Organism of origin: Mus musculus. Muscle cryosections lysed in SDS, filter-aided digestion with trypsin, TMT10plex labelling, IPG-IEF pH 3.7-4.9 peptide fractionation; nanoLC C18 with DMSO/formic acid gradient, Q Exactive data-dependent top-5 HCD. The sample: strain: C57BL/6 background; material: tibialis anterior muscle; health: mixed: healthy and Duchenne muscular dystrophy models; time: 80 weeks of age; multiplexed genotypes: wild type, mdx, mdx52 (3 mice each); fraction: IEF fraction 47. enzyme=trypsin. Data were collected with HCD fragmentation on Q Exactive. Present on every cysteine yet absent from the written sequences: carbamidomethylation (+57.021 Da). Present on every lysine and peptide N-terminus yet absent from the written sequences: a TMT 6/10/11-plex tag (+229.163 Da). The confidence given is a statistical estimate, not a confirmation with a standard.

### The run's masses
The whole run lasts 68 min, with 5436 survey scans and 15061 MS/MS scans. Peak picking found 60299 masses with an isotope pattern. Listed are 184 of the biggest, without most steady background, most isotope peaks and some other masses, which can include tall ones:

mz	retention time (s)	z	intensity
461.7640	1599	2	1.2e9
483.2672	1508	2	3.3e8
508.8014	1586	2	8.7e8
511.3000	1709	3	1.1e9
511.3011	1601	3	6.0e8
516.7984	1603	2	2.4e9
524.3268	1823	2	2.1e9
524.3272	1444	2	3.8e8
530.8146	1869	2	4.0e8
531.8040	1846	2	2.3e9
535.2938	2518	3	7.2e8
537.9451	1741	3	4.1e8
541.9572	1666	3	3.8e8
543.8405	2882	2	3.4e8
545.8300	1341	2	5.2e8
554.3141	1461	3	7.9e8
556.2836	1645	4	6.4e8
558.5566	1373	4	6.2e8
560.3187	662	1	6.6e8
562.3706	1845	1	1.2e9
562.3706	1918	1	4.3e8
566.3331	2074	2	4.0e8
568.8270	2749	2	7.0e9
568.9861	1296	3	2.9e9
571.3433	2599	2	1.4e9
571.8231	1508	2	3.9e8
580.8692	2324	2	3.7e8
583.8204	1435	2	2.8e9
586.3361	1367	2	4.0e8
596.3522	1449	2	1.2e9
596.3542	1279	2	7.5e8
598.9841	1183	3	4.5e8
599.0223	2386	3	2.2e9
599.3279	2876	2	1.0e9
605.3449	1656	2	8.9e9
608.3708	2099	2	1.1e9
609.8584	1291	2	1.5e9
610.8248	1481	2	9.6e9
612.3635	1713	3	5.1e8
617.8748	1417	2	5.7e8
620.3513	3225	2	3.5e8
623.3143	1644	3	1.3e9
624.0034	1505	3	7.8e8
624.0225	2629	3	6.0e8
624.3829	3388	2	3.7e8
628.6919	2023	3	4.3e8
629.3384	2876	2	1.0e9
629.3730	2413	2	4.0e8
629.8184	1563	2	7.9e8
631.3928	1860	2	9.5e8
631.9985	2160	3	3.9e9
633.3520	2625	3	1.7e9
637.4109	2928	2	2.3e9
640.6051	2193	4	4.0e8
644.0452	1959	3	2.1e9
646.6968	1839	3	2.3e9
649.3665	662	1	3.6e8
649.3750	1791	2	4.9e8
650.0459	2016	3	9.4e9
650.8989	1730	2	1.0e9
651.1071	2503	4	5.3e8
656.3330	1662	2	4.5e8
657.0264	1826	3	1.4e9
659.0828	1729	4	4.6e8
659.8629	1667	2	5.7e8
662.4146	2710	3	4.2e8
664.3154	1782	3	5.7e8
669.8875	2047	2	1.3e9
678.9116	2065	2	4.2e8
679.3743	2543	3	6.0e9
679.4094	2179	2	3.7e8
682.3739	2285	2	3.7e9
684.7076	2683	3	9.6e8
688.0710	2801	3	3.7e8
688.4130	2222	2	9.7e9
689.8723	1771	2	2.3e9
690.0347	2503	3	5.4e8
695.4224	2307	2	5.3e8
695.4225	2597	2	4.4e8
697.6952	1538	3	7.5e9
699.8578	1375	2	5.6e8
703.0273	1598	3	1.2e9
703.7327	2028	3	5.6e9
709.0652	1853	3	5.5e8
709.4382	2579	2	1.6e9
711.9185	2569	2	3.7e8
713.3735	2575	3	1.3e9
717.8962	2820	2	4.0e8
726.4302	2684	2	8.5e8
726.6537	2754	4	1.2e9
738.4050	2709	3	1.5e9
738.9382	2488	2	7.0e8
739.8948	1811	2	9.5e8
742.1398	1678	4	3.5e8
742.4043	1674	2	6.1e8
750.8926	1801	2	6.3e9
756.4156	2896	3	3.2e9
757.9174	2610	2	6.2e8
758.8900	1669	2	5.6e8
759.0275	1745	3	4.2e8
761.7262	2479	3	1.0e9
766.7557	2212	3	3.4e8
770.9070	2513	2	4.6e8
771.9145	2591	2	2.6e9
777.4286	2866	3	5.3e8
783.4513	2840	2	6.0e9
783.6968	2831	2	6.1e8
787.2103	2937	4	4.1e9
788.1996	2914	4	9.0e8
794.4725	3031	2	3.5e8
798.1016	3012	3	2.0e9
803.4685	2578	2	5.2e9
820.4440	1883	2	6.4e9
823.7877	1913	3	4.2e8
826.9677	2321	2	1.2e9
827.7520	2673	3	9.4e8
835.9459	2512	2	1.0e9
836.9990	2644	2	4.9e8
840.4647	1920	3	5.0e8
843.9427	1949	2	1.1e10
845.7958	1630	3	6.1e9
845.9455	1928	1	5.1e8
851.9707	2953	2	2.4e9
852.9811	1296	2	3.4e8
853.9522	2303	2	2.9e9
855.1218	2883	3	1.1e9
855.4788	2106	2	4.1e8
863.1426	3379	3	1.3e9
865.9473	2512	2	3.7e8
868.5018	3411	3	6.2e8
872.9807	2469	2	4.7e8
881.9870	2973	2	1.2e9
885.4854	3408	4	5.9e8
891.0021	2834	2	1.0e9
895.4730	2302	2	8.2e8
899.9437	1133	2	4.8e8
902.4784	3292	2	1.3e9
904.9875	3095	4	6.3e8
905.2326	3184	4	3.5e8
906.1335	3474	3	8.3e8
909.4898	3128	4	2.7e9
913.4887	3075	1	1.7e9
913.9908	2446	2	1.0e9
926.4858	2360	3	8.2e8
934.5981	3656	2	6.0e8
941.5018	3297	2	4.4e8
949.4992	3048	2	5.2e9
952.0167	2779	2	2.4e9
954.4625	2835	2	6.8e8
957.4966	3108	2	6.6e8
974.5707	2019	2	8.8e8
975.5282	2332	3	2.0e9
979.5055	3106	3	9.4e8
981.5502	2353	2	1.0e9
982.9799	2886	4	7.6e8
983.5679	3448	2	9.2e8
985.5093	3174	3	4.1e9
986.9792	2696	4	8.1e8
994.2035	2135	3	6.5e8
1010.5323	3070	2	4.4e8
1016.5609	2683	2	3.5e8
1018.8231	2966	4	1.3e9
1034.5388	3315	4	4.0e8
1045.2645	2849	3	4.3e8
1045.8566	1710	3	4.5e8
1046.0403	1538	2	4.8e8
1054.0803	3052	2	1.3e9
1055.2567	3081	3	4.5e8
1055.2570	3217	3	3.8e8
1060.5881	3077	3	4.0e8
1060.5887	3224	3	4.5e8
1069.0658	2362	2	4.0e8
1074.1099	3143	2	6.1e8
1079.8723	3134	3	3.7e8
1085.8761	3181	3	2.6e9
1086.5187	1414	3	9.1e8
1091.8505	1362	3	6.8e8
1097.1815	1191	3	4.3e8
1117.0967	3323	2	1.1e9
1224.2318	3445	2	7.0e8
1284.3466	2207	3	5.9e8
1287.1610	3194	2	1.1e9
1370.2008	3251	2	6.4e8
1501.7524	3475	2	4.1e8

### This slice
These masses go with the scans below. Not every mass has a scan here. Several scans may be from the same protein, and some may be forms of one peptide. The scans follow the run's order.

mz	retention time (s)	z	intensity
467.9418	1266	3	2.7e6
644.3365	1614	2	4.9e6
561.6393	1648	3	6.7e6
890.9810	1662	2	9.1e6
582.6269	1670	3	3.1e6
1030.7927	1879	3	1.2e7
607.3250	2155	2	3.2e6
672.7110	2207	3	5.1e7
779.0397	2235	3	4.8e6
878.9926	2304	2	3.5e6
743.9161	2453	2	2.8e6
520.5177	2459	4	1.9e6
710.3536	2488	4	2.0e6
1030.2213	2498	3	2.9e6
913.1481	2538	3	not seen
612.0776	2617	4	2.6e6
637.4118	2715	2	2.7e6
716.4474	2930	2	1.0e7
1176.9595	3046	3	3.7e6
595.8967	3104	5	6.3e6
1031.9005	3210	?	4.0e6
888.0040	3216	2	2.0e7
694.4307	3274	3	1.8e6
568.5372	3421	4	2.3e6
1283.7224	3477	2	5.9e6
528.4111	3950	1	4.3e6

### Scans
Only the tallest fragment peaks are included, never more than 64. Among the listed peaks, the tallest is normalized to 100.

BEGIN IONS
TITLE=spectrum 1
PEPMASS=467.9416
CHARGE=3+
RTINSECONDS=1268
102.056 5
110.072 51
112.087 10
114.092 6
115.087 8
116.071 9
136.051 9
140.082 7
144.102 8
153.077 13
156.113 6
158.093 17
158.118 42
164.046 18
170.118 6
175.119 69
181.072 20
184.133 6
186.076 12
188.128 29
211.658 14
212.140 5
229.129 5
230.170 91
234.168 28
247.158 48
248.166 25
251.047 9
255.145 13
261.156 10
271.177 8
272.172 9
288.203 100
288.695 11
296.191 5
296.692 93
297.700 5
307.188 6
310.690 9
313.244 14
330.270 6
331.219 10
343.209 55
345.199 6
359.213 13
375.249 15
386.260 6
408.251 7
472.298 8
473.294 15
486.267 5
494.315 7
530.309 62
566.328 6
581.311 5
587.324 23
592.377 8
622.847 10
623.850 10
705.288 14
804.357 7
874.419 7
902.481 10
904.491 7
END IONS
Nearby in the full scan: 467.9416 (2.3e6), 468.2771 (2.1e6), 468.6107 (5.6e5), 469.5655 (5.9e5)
Annotation:
ion	m/z
y1 +R	175.12
y2 +P	272.17
y3 +A	343.21
y5(2+) +KD	408.25
b1 +E	359.21
b2 +L	472.30
b3 +D	587.32
b5(2+) +KD	530.31
y1-NH3	158.09
y2-NH3	255.15
a1	331.22
E immonium	102.06
R-NH3 immonium	112.09
tag ion	230.17
Ranked matches:
  ELDKDAPR, probability 99%

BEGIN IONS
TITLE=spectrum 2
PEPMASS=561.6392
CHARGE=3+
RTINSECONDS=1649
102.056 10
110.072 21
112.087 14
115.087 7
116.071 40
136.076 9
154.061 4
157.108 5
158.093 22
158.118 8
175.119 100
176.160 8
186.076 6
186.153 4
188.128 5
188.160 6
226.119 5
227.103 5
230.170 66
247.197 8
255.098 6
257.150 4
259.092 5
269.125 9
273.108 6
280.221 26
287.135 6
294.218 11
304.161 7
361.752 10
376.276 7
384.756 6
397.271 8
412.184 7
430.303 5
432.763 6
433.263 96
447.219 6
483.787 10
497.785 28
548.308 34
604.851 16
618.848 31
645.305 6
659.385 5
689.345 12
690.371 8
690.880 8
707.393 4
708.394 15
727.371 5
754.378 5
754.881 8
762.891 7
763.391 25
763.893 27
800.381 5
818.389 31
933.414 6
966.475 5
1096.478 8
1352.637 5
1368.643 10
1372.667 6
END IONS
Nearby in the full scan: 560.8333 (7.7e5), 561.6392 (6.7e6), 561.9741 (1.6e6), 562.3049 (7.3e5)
Annotation:
ion	m/z
y1 +R	175.12
y2 +E	304.16
y3 +E(me)	447.22
y5 +EL	689.35
y6 +E	818.39
y7 +D	933.41
y8 +Y	1096.48
b1(2+) +K	294.22
b3(2+) +YD	433.26
b4(2+) +E	497.79
b6(2+) +EL	618.85
b7(2+) +E(me)	690.37
y1-H2O	157.11
y1-NH3	158.09
y2-NH3	287.14
y6-H2O	800.38
internal E(me)E-H2O	255.10
internal LE(me)	257.15
internal EE	259.09
internal E(me)E	273.11
E immonium	102.06
R-NH3 immonium	112.09
Y immonium	136.08
tag ion	230.17
Ranked matches:
  KYDEELE(me)ER, probability 90%

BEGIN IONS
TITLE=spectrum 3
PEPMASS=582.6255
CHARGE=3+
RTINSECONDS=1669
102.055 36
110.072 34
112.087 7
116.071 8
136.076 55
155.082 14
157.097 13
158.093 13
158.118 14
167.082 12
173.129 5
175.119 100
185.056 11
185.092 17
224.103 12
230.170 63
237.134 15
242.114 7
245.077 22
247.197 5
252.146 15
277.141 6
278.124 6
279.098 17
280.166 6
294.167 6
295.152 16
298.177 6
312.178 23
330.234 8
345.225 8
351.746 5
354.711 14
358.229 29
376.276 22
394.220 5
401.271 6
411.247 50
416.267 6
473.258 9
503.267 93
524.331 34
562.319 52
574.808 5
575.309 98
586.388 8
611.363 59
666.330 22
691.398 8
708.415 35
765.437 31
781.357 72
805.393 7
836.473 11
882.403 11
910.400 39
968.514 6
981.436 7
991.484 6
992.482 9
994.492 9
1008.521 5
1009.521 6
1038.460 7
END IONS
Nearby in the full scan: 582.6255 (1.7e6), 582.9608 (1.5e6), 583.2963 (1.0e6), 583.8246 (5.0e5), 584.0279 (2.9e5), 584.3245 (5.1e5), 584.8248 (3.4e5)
Annotation:
ion	m/z
y1 +R	175.12
y2 +H	312.18
y3 +V	411.25
y4 +I	524.33
y5 +S	611.36
y6 +P	708.42
y6(2+)	354.71
y7 +G	765.44
b1 +Q	358.23
b6	981.44
b7 +G	1038.46
y1-NH3	158.09
y2-H2O	294.17
y2-NH3	295.15
y3-NH3	394.22
a1	330.23
internal SGP-H2O	224.10
internal SGP	242.11
internal PSI-H2O	280.17
internal PSI	298.18
E immonium	102.06
H immonium	110.07
R-NH3 immonium	112.09
Y immonium	136.08
tag ion	230.17
Ranked matches:
  QEYDESGPSIVHR, probability 99%

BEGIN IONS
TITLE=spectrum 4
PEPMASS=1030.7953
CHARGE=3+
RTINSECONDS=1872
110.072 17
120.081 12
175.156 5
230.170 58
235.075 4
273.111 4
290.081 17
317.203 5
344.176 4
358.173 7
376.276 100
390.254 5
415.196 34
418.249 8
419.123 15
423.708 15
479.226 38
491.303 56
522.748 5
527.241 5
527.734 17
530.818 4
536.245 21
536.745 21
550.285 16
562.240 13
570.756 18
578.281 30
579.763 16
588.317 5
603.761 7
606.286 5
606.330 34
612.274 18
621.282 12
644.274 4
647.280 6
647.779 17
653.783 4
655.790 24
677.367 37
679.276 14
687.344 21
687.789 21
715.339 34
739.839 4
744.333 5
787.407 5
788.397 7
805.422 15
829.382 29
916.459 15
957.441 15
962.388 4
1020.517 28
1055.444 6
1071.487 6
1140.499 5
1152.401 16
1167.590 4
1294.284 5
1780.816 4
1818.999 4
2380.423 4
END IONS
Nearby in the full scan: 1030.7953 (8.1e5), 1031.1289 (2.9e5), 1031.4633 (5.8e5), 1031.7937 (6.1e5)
Annotation:
ion	m/z
y1 +K	376.28
y2 +D	491.30
y3 +D	606.33
y4 +A	677.37
y5 +Q	805.42
y7 +SQ	1020.52
y8 +F	1167.59
b1 +S	317.20
b2 +T	418.25
b3 +C	578.28
b4 +H	715.34
b4(2+)	358.17
b5 +N	829.38
b5(2+)	415.20
b6 +Q	957.44
b6(2+)	479.23
b7 +N	1071.49
b7(2+)	536.25
b8(2+) +S	579.76
b14(2+)	962.39
y3-H2O	588.32
y5-NH3	788.40
y6-NH3	916.46
b7-H2O(2+)	527.24
b7-NH3(2+)	527.73
b8-H2O	1140.50
b8-H2O(2+)	570.76
b9-H2O(2+)	644.27
b10-H2O(2+)	687.79
b11-H2O(2+)	744.33
a2	390.25
a3	550.29
a4	687.34
internal SM(ox)	235.08
internal CE	290.08
internal CEE	419.12
H immonium	110.07
F immonium	120.08
tag ion	230.17
b7(2+) isotope	536.75
Ranked matches:
  STCHNQNSM(ox)SICEEFSQQADDK, probability 99%

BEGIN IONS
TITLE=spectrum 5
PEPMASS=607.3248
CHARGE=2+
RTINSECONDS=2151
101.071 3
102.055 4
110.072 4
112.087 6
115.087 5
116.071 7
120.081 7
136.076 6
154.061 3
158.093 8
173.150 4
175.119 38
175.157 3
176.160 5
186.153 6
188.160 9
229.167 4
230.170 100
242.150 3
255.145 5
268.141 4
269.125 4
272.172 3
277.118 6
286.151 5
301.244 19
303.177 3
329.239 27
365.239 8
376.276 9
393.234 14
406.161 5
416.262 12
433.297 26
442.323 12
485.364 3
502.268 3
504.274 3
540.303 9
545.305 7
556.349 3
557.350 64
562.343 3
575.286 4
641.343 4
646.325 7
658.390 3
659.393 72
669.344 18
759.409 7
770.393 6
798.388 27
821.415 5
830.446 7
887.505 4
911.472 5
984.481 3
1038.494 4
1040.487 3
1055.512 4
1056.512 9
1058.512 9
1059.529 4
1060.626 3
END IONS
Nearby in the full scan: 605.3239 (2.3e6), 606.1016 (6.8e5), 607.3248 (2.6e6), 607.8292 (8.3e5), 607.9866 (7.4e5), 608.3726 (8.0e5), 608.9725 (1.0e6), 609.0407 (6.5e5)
Annotation:
ion	m/z
y1 +R	175.12
y2 +Q	303.18
y3 +I	416.26
y4 +E	545.31
y6 +FE	821.42
b1 +Y	393.23
b2 +F	540.30
b3 +E	669.34
b4 +E	798.39
b5 +I	911.47
y1-NH3	158.09
y2-NH3	286.15
a1	365.24
a4	770.39
internal FEE	406.16
Q immonium	101.07
E immonium	102.06
R-NH3 immonium	112.09
F immonium	120.08
Y immonium	136.08
tag ion	230.17
Ranked matches:
  YFEEIQR, probability 99%

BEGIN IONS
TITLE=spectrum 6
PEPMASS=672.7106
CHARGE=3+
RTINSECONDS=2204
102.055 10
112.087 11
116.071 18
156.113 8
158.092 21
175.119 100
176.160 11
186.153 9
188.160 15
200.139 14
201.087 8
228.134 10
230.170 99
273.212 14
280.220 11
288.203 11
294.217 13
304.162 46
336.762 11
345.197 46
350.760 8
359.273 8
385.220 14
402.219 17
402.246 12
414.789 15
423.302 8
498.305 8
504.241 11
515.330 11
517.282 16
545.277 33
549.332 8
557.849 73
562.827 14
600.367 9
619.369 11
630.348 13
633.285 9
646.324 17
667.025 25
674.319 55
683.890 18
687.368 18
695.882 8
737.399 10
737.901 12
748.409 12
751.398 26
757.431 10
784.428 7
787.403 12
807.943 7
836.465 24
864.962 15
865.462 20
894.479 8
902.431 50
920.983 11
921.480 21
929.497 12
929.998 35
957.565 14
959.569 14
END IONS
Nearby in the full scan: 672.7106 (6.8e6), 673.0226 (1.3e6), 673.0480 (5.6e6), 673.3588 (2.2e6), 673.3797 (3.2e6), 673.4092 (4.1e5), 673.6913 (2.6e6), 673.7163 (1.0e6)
Annotation:
ion	m/z
y1 +R	175.12
y2 +I	288.20
y3 +N	402.25
y4 +I	515.33
y6 +NQ	757.43
y7(2+) +K	557.85
y12(2+)	836.47
b1 +D	345.20
b2 +G	402.22
b3 +E(me)	545.28
b4 +E	674.32
b5 +I	787.40
b6 +D	902.43
b7(2+) +K	630.35
b8(2+) +N	687.37
b9(2+) +Q	751.40
b10(2+) +I	807.94
b11(2+) +N	864.96
y1-NH3	158.09
y3-NH3	385.22
y4-NH3	498.31
y7-NH3(2+)	549.33
a3	517.28
a4	646.32
internal IN-CO	200.14
internal GE(me)	201.09
internal IN	228.13
internal KNQ	600.37
E immonium	102.06
R-NH3 immonium	112.09
tag ion	230.17
b11(2+) isotope	865.46
Ranked matches:
  DGE(me)EIDKNQINIR, probability 90%

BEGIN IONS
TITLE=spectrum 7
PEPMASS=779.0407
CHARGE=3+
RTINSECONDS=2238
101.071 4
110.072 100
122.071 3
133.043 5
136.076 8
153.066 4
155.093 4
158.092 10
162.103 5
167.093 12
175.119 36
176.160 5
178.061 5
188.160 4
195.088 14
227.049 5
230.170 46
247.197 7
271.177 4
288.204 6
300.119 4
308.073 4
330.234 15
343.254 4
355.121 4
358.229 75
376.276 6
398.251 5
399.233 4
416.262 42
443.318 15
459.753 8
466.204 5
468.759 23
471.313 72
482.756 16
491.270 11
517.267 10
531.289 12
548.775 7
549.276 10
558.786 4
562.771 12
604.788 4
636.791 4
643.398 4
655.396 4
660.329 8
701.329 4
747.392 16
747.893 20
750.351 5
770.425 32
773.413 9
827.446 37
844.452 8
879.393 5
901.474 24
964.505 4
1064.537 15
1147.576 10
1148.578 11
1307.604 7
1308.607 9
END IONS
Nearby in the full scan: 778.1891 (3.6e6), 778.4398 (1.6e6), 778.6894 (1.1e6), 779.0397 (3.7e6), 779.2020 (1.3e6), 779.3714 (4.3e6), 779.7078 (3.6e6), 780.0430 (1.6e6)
Annotation:
ion	m/z
y1 +R	175.12
y2 +L	288.20
y3 +Q	416.26
y4 +D	531.29
y5 +E	660.33
y6 +L	773.41
y7 +A	844.45
y8 +G	901.47
y9 +Y	1064.54
b1 +Q	358.23
b2 +I	471.31
b4 +PS	655.40
b5 +D	770.43
b6 +G	827.45
b7 +H	964.51
b7(2+)	482.76
b8(2+) +C	562.77
y1-NH3	158.09
y2-NH3	271.18
y3-H2O	398.25
y3-NH3	399.23
y10-CH4SO	1147.58
y11-CH4SO	1307.60
a1	330.23
a2	443.32
internal GH-CO	167.09
internal GH	195.09
internal PSD	300.12
internal CM(ox)	308.07
internal GHC	355.12
Q immonium	101.07
H immonium	110.07
C(cam) immonium	133.04
Y immonium	136.08
tag ion	230.17
y10-CH4SO isotope	1148.58
y11-CH4SO isotope	1308.61
Ranked matches:
  QIPSDGHCM(ox)YGALEDQLR, probability 99%

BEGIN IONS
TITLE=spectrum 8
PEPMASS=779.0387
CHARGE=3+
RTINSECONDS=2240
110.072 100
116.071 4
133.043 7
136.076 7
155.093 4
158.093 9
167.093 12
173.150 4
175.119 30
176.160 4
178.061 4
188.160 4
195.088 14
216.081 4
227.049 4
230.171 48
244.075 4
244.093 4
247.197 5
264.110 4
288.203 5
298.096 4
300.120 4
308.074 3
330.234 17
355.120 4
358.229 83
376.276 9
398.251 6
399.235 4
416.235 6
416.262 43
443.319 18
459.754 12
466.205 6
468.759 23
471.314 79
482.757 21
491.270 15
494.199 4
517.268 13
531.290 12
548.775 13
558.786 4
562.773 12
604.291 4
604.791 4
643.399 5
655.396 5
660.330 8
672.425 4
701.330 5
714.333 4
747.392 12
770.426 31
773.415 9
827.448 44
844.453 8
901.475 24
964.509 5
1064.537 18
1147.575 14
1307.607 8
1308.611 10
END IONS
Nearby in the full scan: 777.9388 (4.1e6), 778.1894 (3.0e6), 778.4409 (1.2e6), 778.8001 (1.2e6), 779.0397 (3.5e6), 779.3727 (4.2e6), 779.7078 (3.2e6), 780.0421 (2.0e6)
The same precursor as scan 7 and at about the same time. Shared peaks include scan 7's y2, y3, y4, y5, y6, y7, y8 and y9.
Annotation:
ion	m/z
y1 +R	175.12
y2 +L	288.20
y3 +Q	416.26
y4 +D	531.29
y5 +E	660.33
y6 +L	773.42
y7 +A	844.45
y8 +G	901.48
y9 +Y	1064.54
b1 +Q	358.23
b2 +I	471.31
b4 +PS	655.40
b5 +D	770.43
b6 +G	827.45
b7 +H	964.51
b7(2+)	482.76
b8(2+) +C	562.77
y1-NH3	158.09
y3-H2O	398.25
y3-NH3	399.24
y10-CH4SO	1147.58
y11-CH4SO	1307.61
a1	330.23
a2	443.32
internal GH-CO	167.09
internal GH	195.09
internal DQ	244.09
internal HC	298.10
internal PSD	300.12
internal CM(ox)	308.07
internal GHC	355.12
internal PSDGH	494.20
H immonium	110.07
C(cam) immonium	133.04
Y immonium	136.08
tag ion	230.17
y11-CH4SO isotope	1308.61
Ranked matches:
  QIPSDGHCM(ox)YGALEDQLR, probability 99%

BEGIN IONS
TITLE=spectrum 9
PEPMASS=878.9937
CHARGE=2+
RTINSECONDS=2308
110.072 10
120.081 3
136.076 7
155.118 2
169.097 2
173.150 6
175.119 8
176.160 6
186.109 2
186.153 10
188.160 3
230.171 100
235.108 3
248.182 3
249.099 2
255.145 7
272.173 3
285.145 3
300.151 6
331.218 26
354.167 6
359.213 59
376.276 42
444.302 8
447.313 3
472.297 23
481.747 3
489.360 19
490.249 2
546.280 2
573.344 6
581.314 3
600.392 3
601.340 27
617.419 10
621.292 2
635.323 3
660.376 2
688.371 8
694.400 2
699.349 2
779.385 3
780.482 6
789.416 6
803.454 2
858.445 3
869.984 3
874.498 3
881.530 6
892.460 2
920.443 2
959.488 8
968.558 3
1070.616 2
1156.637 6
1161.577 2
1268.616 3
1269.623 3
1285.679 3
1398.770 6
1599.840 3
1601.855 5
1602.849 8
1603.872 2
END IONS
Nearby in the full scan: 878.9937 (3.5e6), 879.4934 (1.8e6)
Annotation:
ion	m/z
y1 +K	376.28
y2 +L	489.36
y3 +Q	617.42
y4 +Y	780.48
y5 +T	881.53
y6 +S	968.56
y8 +ST	1156.64
y9 +E	1285.68
y10 +I	1398.77
b1 +E	359.21
b2 +I	472.30
b3 +E	601.34
b4 +S	688.37
b5 +T	789.42
b9	1268.62
y3-NH3	600.39
b6-H2O	858.45
b7-H2O	959.49
a1	331.22
a2	444.30
a3	573.34
a4	660.38
prec-H2O(2+)	869.98
Y immonium	136.08
tag ion	230.17
b9 isotope	1269.62
Ranked matches:
  EIESTSTYQLK, probability 99%

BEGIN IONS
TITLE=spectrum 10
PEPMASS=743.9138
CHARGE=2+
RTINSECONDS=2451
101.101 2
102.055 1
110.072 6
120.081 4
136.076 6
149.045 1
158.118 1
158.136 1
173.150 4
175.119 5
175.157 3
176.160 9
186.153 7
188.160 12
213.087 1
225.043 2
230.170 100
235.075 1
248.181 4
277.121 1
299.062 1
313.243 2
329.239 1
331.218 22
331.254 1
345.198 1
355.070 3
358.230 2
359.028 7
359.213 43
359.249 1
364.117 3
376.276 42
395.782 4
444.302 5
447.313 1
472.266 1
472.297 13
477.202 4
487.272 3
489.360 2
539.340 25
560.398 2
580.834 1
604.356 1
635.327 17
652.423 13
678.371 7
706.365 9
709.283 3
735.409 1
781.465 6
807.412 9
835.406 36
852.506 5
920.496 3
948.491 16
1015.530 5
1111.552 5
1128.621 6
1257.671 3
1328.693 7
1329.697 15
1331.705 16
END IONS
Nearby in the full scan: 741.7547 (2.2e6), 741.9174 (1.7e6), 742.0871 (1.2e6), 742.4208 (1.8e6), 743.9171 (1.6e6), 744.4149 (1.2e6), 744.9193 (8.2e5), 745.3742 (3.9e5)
Annotation:
ion	m/z
y1 +K	376.28
y2 +Y	539.34
y3 +I	652.42
y4 +E	781.47
y5 +A	852.51
y6 +M(diox)	1015.53
y7 +I	1128.62
b1 +E	359.21
b2 +I	472.30
b3 +M(diox)	635.33
b4 +A	706.37
b5 +E	835.41
b6 +I	948.49
b7 +Y	1111.55
y1-NH3	359.25
a1	331.22
a2	444.30
a4	678.37
a5	807.41
a6	920.50
prec-NH3(2+)	735.41
internal M(diox)A	235.08
internal IM(diox)	277.12
internal M(diox)AE	364.12
internal IM(diox)AE	477.20
E immonium	102.06
Y immonium	136.08
tag ion	230.17
Ranked matches:
  EIM(diox)AEIYK, probability 90%

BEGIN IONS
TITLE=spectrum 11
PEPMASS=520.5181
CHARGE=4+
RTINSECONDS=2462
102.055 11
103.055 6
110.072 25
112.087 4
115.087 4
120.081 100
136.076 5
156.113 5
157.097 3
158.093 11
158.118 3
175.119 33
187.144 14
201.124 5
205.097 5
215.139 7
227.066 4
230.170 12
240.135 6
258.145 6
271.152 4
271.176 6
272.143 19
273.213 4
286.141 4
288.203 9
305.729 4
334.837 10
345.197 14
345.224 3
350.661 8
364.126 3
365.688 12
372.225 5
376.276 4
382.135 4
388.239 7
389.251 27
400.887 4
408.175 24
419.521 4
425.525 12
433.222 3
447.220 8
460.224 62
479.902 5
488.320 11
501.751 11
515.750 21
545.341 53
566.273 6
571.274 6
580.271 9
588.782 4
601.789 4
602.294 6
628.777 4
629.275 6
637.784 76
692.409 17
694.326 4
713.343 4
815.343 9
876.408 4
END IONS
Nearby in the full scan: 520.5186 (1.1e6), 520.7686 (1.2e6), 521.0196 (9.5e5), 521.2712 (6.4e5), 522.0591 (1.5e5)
Annotation:
ion	m/z
y1 +R	175.12
y2 +L	288.20
y3 +T	389.25
y4 +V	488.32
y5 +G	545.34
y6 +F	692.41
b1 +D	345.20
b2 +D	460.22
b4(2+) +NR	365.69
b5(2+) +Y	447.22
b6(2+) +H	515.75
b7(2+) +E	580.27
b8(2+) +D	637.78
b8(3+)	425.53
b9(2+) +I	694.33
y1-NH3	158.09
y2-NH3	271.18
y3-NH3	372.23
b4-NH3	713.34
b5-NH3	876.41
b8-H2O(2+)	628.78
b8-NH3(2+)	629.28
internal GV	157.10
internal TL-CO	187.14
internal VT	201.12
internal FG	205.10
internal TL	215.14
internal GVT-H2O	240.14
internal GVT	258.15
internal NR	271.15
internal HED-H2O	364.13
internal HED	382.14
internal NRYH	571.27
E immonium	102.06
H immonium	110.07
R-NH3 immonium	112.09
F immonium	120.08
Y immonium	136.08
tag ion	230.17
Ranked matches:
  DDNRYHEDIFGVTLR, probability 99%

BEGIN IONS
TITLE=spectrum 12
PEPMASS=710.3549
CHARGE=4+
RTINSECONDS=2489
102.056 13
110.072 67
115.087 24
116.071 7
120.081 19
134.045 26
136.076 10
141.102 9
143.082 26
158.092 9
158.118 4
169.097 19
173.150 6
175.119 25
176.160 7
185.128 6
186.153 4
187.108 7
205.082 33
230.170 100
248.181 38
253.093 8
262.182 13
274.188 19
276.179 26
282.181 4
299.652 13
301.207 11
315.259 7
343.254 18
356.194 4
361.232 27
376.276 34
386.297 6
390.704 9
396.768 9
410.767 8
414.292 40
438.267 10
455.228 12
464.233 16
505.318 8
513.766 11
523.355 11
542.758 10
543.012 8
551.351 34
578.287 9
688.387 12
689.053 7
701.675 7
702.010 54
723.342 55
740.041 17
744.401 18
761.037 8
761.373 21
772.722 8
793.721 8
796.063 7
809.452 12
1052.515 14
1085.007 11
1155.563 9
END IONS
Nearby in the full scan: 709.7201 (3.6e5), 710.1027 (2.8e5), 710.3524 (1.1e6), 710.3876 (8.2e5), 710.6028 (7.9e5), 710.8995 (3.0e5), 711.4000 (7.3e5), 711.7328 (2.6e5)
Annotation:
ion	m/z
b1 +A	301.21
b2 +H	438.27
b3(2+) +C	299.65
b4(2+) +L	356.19
b6(2+) +SE	464.23
b7(2+) +V	513.77
b8 +E	1155.56
b8(2+)	578.29
b5-H2O(2+)	390.70
b6-H2O(2+)	455.23
E immonium	102.06
H immonium	110.07
F immonium	120.08
tag ion	230.17
Ranked matches:
  AHCLSEVEHDTMPADLPAIAADFV, probability 30%

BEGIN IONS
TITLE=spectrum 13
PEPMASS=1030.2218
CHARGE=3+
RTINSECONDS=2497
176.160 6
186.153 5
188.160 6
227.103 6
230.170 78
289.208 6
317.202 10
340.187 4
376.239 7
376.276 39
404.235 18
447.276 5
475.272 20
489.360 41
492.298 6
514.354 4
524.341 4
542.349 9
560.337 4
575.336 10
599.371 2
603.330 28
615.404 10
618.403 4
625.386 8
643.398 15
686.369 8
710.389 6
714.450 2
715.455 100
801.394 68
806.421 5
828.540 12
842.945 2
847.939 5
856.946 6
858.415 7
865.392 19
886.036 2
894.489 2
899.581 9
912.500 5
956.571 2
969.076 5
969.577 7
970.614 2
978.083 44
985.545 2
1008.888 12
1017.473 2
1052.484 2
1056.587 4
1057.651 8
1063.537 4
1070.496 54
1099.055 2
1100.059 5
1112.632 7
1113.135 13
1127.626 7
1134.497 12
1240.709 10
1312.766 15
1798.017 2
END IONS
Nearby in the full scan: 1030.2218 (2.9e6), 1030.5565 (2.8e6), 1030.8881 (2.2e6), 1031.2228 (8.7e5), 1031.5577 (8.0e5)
Annotation:
ion	m/z
y1 +K	376.28
y2 +L	489.36
y3 +E	618.40
y4 +P	715.46
y5 +L	828.54
y6 +A	899.58
y7 +A	970.61
y8 +S	1057.65
y11 +PSA	1312.77
y13(2+) +KT	886.04
y15(2+) +PS	978.08
y18(2+) +GPD	1112.63
b1 +S	317.20
b2 +S	404.24
b3 +A	475.27
b4 +Q	603.33
b6 +M(ox)D	865.39
b9 +GPD	1134.50
y15-H2O(2+)	969.08
y15-NH3(2+)	969.58
b5-CH4SO	686.37
b6-CH4SO	801.39
b7-CH4SO	858.42
b9-CH4SO	1070.50
a1	289.21
a2	376.24
a3	447.28
a4	575.34
prec-CH4SO(3+)	1008.89
internal PE	227.10
internal LPE	340.19
internal PSK-H2O	524.34
internal PSK	542.35
internal PSKT	643.40
tag ion	230.17
y18(2+) isotope	1113.14
Ranked matches:
  SSAQM(ox)DGPDPSKTPSASAALPELK, probability 99%

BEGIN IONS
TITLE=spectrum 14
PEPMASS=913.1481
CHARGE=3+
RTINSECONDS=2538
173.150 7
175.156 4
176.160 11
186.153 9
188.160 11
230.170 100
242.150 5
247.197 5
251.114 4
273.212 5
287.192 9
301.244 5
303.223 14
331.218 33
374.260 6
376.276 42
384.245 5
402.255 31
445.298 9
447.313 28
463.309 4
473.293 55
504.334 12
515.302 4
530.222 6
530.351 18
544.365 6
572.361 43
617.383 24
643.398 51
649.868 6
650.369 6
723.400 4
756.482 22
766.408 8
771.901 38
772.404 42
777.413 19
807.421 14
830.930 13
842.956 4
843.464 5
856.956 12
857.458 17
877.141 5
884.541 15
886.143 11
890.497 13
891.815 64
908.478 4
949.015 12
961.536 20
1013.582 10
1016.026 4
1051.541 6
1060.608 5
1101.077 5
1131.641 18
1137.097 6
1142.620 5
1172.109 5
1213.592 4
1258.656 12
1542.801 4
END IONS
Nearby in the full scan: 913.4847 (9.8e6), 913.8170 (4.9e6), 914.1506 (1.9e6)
Annotation:
ion	m/z
y1 +K	376.28
y2 +A	447.31
b1 +T	331.22
b2 +A	402.26
b3 +A	473.29
b4 +V	572.36
b5 +A	643.40
b6 +L	756.48
b7 +Q	884.54
b8 +E	1013.58
b9 +E	1142.62
b10(2+) +R	649.87
b12 +ED	1542.80
b12(2+)	771.90
b13(2+) +A	807.42
b14(2+) +V	856.96
b16(2+) +AL	949.02
y3-CH4SO	530.35
y4-CH4SO	617.38
y5-CH4SO	777.41
y6-CH4SO	890.50
y7-CH4SO	961.54
y8-CH4SO	1060.61
y9-CH4SO	1131.64
b2-H2O	384.25
a1	303.22
a2	374.26
a3	445.30
a4	544.37
prec-CH4SO(3+)	891.82
internal LQ	242.15
internal ERED	530.22
tag ion	230.17
b10(2+) isotope	650.37
b12(2+) isotope	772.40
b14(2+) isotope	857.46
Ranked matches:
  TAAVALQEEREDAVALCSM(ox)AK, probability 99%

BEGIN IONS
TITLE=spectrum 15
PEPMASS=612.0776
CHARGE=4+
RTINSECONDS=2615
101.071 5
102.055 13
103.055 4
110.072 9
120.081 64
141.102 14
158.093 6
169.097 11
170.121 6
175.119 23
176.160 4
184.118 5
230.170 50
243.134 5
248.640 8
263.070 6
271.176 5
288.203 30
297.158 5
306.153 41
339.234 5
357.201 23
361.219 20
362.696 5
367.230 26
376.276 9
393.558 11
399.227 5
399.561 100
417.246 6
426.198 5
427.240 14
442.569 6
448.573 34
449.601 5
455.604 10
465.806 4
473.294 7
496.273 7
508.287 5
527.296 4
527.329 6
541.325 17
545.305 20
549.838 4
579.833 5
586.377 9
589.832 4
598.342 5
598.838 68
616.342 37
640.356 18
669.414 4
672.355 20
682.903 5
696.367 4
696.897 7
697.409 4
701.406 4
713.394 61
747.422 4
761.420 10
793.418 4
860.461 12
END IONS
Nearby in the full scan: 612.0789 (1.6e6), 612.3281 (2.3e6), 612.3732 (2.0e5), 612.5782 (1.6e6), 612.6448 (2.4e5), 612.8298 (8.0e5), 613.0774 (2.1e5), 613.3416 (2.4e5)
Annotation:
ion	m/z
y1 +R	175.12
y2 +L	288.20
y3 +E	417.25
y4 +Q	545.31
y5 +A	616.34
y6 +P	713.39
y6(2+)	357.20
y7 +F	860.46
b1 +H	367.23
b1(2+)	184.12
b2 +E	496.27
b2(2+)	248.64
b3(2+) +D	306.15
b4(2+) +L	362.70
b5(2+) +K	541.33
b5(3+)	361.22
b6(2+) +D	598.84
b6(3+)	399.56
b7(2+) +M(ox)	672.36
b7(3+)	448.57
b9(2+) +LE	793.42
y1-NH3	158.09
y2-NH3	271.18
y4-H2O	527.30
y6-NH3	696.37
b6-H2O(2+)	589.83
a1	339.23
internal PA-CO	141.10
internal PA	169.10
internal LE	243.13
internal DM(ox)	263.07
internal PAQ	297.16
internal PAQE	426.20
internal KD	473.29
internal DLK	586.38
internal DLKD	701.41
Q immonium	101.07
E immonium	102.06
H immonium	110.07
F immonium	120.08
tag ion	230.17
Ranked matches:
  HEDLKDM(ox)LEFPAQELR, probability 99%

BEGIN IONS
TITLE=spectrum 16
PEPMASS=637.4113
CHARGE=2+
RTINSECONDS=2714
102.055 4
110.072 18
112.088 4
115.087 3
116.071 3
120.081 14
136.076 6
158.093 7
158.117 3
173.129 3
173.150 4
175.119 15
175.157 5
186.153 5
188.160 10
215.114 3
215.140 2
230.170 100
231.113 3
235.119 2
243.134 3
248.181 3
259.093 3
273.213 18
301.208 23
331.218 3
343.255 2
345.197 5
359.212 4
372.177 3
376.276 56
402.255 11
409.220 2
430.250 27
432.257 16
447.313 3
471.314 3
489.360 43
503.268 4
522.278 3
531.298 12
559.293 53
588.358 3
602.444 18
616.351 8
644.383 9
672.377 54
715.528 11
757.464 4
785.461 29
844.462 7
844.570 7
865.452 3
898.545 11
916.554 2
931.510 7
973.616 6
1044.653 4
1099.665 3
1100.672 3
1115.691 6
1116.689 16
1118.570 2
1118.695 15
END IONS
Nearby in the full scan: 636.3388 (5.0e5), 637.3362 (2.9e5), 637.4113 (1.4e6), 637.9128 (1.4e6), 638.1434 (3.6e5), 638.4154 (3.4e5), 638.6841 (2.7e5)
Annotation:
ion	m/z
y1 +K	376.28
y2 +L	489.36
y3 +I	602.44
y4 +L	715.53
y5 +E	844.57
y6 +E	973.62
b1 +A	301.21
b2 +E	430.25
b3 +E	559.29
b4 +L	672.38
b5 +I	785.46
b6 +L	898.55
a1	273.21
a2	402.26
a3	531.30
a4	644.38
a5	757.46
internal EL-CO	215.14
internal EL	243.13
internal EE	259.09
internal EEL	372.18
E immonium	102.06
tag ion	230.17
Ranked matches:
  AEELILK, probability 50%
  AEELLLK, probability 50%
I/L variants: identical fragment masses.

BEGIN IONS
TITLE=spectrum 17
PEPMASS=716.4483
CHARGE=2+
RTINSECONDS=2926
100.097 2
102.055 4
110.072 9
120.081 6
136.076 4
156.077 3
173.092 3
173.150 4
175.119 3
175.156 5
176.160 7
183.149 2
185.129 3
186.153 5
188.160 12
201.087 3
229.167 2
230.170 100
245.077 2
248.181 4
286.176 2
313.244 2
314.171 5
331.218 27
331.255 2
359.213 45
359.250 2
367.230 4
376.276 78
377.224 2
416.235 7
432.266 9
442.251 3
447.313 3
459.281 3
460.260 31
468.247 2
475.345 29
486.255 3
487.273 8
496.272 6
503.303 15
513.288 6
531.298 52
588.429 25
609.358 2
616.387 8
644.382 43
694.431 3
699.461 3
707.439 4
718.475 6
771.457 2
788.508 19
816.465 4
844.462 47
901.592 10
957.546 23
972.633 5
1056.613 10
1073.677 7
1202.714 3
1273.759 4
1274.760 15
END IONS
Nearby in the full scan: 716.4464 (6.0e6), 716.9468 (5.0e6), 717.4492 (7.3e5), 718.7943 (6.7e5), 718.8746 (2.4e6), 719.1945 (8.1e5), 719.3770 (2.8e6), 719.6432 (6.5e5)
Annotation:
ion	m/z
y1 +K	376.28
y2 +V	475.35
y3 +L	588.43
y5 +AE	788.51
y6 +L	901.59
y7 +A	972.63
y8 +T	1073.68
b1 +Q(deam)	359.21
b2 +T	460.26
b3 +A	531.30
b4 +L	644.38
b6 +AE	844.46
b7 +L	957.55
b8 +V	1056.61
y1-NH3	359.25
y4-H2O	699.46
b2-H2O	442.25
b3-H2O	513.29
a1	331.22
a2	432.27
a3	503.30
a4	616.39
a6	816.47
prec-H2O(2+)	707.44
internal TA	173.09
internal AL	185.13
internal AE	201.09
internal TAL	286.18
internal LAE	314.17
E immonium	102.06
tag ion	230.17
Ranked matches:
  Q(deam)TALAELVK, probability 99%

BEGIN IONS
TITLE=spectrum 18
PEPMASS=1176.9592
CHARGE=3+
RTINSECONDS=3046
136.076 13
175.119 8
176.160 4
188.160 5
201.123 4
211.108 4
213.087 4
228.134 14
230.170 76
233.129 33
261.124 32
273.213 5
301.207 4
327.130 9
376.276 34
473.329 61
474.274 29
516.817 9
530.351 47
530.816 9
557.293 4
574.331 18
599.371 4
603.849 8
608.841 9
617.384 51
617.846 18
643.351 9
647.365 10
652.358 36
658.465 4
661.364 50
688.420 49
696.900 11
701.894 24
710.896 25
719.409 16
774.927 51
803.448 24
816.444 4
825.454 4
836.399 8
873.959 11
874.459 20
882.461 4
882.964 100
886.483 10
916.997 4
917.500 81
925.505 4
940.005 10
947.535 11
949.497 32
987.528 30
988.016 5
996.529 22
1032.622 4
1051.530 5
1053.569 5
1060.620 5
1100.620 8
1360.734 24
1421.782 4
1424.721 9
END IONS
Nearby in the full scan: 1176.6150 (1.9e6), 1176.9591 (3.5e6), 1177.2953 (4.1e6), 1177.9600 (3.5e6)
Annotation:
ion	m/z
y1 +K	376.28
y2 +P	473.33
y3 +G	530.35
y4 +S	617.38
y5 +A	688.42
y6 +D	803.45
y8 +TM(ox)	1051.53
y11 +PYL	1424.72
b1 +A	301.21
b2 +K	658.47
b4 +CE	947.54
b4(2+)	474.27
b5 +L	1060.62
b5(2+)	530.82
b6(2+) +S	574.33
b7(2+) +S	617.85
b8(2+) +S	661.36
b9(2+) +V	710.90
b10(2+) +Q	774.93
b11(2+) +T	825.45
b12(2+) +D	882.96
b14(2+) +IN	996.53
y4-H2O	599.37
y7-CH4SO	886.48
y9-CH4SO	1100.62
y11-CH4SO	1360.73
b7-H2O(2+)	608.84
b8-H2O(2+)	652.36
b9-H2O(2+)	701.89
b11-H2O(2+)	816.44
b12-H2O(2+)	873.96
b12-NH3(2+)	874.46
b14-H2O(2+)	987.53
b14-NH3(2+)	988.02
a1	273.21
a5	1032.62
internal LS	201.12
internal VQ	228.13
internal PY-CO	233.13
internal PY	261.12
Y immonium	136.08
tag ion	230.17
Ranked matches:
  AKCELSSSVQTDINLPYLTM(ox)DASGPK, probability 99%

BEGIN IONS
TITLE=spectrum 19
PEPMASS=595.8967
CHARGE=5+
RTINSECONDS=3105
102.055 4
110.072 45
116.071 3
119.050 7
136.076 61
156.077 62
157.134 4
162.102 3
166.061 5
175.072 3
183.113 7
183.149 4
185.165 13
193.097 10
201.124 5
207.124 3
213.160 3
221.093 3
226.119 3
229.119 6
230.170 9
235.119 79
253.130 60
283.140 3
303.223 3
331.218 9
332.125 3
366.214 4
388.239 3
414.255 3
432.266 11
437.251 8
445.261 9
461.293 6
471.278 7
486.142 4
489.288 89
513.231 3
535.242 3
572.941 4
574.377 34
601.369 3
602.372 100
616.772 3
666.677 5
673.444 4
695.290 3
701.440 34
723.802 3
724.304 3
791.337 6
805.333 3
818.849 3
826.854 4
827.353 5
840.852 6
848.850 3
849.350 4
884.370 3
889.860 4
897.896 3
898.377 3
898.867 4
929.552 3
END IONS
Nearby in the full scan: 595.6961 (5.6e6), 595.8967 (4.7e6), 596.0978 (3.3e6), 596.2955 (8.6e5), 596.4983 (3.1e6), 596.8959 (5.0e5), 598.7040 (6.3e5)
Annotation:
ion	m/z
y1 +H	156.08
y2 +P	253.13
y3 +L	366.21
y4 +A	437.25
b1 +T	331.22
b2 +T	432.27
b3 +G	489.29
b4 +I	602.37
b5 +V	701.44
y2-H2O	235.12
b2-H2O	414.26
b3-H2O	471.28
a1	303.22
a3	461.29
a4	574.38
a5	673.44
internal VT-H2O	183.11
internal IV-CO	185.17
internal GY-CO	193.10
internal VT	201.12
internal IV	213.16
internal GY	221.09
E immonium	102.06
H immonium	110.07
Y immonium	136.08
tag ion	230.17
Ranked matches:
  TTGIVM(ox)DSGDGVTHTVPIYEGYALPH, probability 80%
  TTGIVMDSGDGVTHTVP(ox)IYEGYALPH, probability 5%
The doubt is over which residue is modified.

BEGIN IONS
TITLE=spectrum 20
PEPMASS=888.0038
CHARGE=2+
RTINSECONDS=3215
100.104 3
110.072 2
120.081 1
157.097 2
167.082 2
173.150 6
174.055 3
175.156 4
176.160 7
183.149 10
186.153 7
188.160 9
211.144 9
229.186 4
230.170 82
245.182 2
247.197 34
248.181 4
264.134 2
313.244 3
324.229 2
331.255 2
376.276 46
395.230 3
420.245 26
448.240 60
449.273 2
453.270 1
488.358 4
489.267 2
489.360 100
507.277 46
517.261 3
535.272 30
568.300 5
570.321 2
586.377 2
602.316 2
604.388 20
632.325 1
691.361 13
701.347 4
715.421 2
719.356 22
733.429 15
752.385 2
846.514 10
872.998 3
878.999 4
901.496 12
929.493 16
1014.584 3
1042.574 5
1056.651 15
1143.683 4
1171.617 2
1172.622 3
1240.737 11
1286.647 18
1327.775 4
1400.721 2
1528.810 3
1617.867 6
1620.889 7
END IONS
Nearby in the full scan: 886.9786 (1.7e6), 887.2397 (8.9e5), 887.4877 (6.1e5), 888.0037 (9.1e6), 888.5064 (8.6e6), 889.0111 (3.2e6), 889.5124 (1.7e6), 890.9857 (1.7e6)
Annotation:
ion	m/z
y1 +K	376.28
y2 +L	489.36
y3 +D	604.39
y4 +E	733.43
y5 +I	846.51
y7 +PL	1056.65
y8 +S	1143.68
y9 +P	1240.74
y10 +S	1327.78
b1 +W(diox)	448.24
b2 +S	535.27
b3 +P	632.33
b4 +S	719.36
b6 +PL	929.49
b7 +I	1042.57
b8 +E	1171.62
b9 +D	1286.65
y3-H2O	586.38
y4-H2O	715.42
b2-H2O	517.26
b4-H2O	701.35
a1	420.25
a2	507.28
a4	691.36
a6	901.50
a7	1014.58
prec-H2O(2+)	879.00
internal PL-CO	183.15
internal PL	211.14
internal PLI	324.23
internal PSPL	395.23
internal PLIE	453.27
internal PLIED	568.30
tag ion	230.17
b8 isotope	1172.62
Ranked matches:
  W(diox)SPSPLIEDLK, probability 90%

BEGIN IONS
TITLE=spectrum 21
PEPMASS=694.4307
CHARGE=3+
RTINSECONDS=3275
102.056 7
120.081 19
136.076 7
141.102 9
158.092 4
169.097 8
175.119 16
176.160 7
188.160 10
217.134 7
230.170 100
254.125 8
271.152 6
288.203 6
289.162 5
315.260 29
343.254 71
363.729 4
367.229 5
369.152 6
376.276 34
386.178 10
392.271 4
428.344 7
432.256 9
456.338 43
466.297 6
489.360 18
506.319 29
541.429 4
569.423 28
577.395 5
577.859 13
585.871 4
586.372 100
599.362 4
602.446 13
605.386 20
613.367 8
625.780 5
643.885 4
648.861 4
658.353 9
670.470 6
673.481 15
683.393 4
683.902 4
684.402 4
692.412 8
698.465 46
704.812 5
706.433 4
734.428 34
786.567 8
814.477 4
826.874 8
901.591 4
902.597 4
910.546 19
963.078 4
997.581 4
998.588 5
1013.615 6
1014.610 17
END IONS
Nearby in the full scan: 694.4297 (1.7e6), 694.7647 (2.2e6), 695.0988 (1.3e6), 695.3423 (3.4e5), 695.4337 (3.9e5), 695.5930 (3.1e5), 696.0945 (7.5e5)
Annotation:
ion	m/z
y1 +K	376.28
y2 +L	489.36
y3 +L	602.45
y4 +A	673.48
y5 +I	786.57
y6 +D	901.59
y8(2+) +NR	586.37
y9(2+) +N(deam)	643.89
y10(2+) +P	692.41
b1 +L	343.25
b2 +I	456.34
b3 +L	569.42
b4 +E	698.47
b6 +PN(deam)	910.55
y8-NH3(2+)	577.86
y10-NH3(2+)	683.90
a1	315.26
a2	428.34
a3	541.43
a4	670.47
internal NR	271.15
internal N(deam)NR	386.18
E immonium	102.06
tag ion	230.17
y10-NH3(2+) isotope	684.40
y6 isotope	902.60
Ranked matches:
  LILEPN(deam)NRDIALLK, probability 99%

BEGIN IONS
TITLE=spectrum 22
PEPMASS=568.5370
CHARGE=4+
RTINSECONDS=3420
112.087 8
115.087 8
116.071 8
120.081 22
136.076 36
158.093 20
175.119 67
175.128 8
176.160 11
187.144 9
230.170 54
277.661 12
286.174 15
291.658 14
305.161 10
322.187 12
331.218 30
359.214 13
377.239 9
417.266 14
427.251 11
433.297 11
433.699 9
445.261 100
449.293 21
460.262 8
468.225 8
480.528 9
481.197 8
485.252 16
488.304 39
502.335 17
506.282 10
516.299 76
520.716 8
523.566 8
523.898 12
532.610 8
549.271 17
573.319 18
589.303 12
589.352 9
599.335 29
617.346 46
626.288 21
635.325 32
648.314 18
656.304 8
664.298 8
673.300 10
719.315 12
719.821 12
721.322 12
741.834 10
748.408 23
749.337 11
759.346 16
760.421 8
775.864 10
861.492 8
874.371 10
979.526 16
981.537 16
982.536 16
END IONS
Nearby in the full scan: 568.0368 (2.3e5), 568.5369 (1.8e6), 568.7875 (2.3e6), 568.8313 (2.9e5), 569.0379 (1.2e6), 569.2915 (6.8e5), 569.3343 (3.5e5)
Annotation:
ion	m/z
y1 +R	175.12
y2 +F	322.19
y3 +Y	485.25
y4 +Y	648.31
b1 +T	331.22
b2 +N	445.26
b3 +A	516.30
b4 +T	617.35
y1-NH3	158.09
y2-NH3	305.16
y3-NH3	468.23
b2-H2O	427.25
b4-H2O	599.34
a2	417.27
a3	488.30
a4	589.35
internal ATI	286.17
R-NH3 immonium	112.09
F immonium	120.08
Y immonium	136.08
tag ion	230.17
Ranked matches:
  TNATITELVIGNEYYFR, carrying a potassium ion in place of a proton (+37.956 Da) at an undetermined site, probability 90%

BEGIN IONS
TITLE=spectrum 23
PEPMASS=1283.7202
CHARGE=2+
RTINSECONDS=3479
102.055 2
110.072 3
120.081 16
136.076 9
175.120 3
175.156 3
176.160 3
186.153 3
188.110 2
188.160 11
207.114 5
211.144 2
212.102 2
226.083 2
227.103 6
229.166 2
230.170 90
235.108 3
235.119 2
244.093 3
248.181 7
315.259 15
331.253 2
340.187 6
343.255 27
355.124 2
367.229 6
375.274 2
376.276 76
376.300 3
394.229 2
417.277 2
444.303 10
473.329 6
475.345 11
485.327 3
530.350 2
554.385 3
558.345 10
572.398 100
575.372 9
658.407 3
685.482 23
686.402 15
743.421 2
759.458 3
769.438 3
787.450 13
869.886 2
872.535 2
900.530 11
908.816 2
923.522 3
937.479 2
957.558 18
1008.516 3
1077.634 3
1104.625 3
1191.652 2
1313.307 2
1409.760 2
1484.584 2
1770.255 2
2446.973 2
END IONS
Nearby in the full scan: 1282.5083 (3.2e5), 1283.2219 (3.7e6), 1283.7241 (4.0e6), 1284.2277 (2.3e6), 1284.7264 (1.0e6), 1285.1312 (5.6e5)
Annotation:
ion	m/z
y1 +K	376.28
y2 +V	475.35
y3 +P	572.40
y4 +I	685.48
b1 +L	343.26
b2 +T	444.30
b3 +N	558.35
b4 +Q	686.40
b5 +T	787.45
b6 +L	900.53
b7 +G	957.56
b8 +F	1104.63
b9 +S	1191.65
b11 +FA	1409.76
y3-H2O	554.39
b5-H2O	769.44
a1	315.26
a3	530.35
a4	658.41
a5	759.46
a6	872.54
internal FS-CO	207.11
internal IP	211.14
internal FS	235.11
internal QD	244.09
E immonium	102.06
F immonium	120.08
tag ion	230.17
Ranked matches:
  LTNQTLGFSFAVEQDIPVK with an M+1 precursor, probability 95%

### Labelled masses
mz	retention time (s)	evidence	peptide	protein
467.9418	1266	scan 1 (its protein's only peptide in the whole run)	ELDKDAPR	Esf1 (rests on one peptide)
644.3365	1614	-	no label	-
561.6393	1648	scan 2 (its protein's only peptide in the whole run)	KYDEELE(me)ER	Tagln (rests on one peptide)
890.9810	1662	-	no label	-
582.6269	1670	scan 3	QEYDESGPSIVHR	Actg1 (or a close relative)
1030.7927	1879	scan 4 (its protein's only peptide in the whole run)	STCHNQNSM(ox)SICEEFSQQADDK	Pzp (rests on one peptide)
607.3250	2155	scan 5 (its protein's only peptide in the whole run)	YFEEIQR	Ncoa5 (rests on one peptide)
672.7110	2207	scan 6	DGE(me)EIDKNQINIR	Mybpc1
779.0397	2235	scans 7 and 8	QIPSDGHCM(ox)YGALEDQLR	Otud6b
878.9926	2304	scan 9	EIESTSTYQLK	Nos1
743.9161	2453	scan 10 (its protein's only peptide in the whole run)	EIM(diox)AEIYK	Ctsb (rests on one peptide)
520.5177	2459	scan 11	DDNRYHEDIFGVTLR	Nos1
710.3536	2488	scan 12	AHCLSEVEHDTMPADLPAIAADFV (only a guess)	Alb, if the peptide is right
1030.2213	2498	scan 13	SSAQM(ox)DGPDPSKTPSASAALPELK	Nmnat3
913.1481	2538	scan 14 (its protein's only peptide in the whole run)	TAAVALQEEREDAVALCSM(ox)AK	Acad8 (rests on one peptide)
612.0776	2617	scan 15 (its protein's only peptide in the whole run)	HEDLKDM(ox)LEFPAQELR	Supt5h (rests on one peptide)
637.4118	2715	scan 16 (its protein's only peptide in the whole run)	AEELILK (I or L uncertain)	Chrne (or a close relative) (rests on one peptide)
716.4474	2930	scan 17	Q(deam)TALAELVK	Alb
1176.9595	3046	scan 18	AKCELSSSVQTDINLPYLTM(ox)DASGPK	Hspa9
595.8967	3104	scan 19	TTGIVM(ox)DSGDGVTHTVPIYEGYALPH (site uncertain)	Actg1 (or a close relative)
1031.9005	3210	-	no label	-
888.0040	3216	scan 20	W(diox)SPSPLIEDLK	Acad12
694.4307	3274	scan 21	LILEPN(deam)NRDIALLK	Plg
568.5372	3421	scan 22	TNATITELVIGNEYYFR plus a potassium ion in place of a proton (+37.956 Da), site not determined	Mybpc1
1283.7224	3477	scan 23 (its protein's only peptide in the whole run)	LTNQTLGFSFAVEQDIPVK with an M+1 precursor	Pzp (rests on one peptide)
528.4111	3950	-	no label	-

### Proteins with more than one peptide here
- Scans 3 and 19: 2 peptides of Actin, cytoplasmic 2 (Actg1, P63260). These scans cover residues 148-173 and 360-372 of its 375 residues. Each could also come from a close relative.
- Scans 4 and 23: 2 peptides of Pregnancy zone protein (Pzp, Q61838). These scans cover residues 275-296 and 1441-1459 of its 1495 residues.
- Scans 6 and 22: 2 peptides of Myosin-binding protein C, slow-type (Mybpc1, A0A571BEN1). These scans cover residues 845-857 and 957-973 of its 1139 residues.
- Scans 9 and 11: 2 peptides of Nitric oxide synthase 1 (Nos1, Q9Z0J4). These scans cover residues 387-397 and 1386-1400 of its 1429 residues.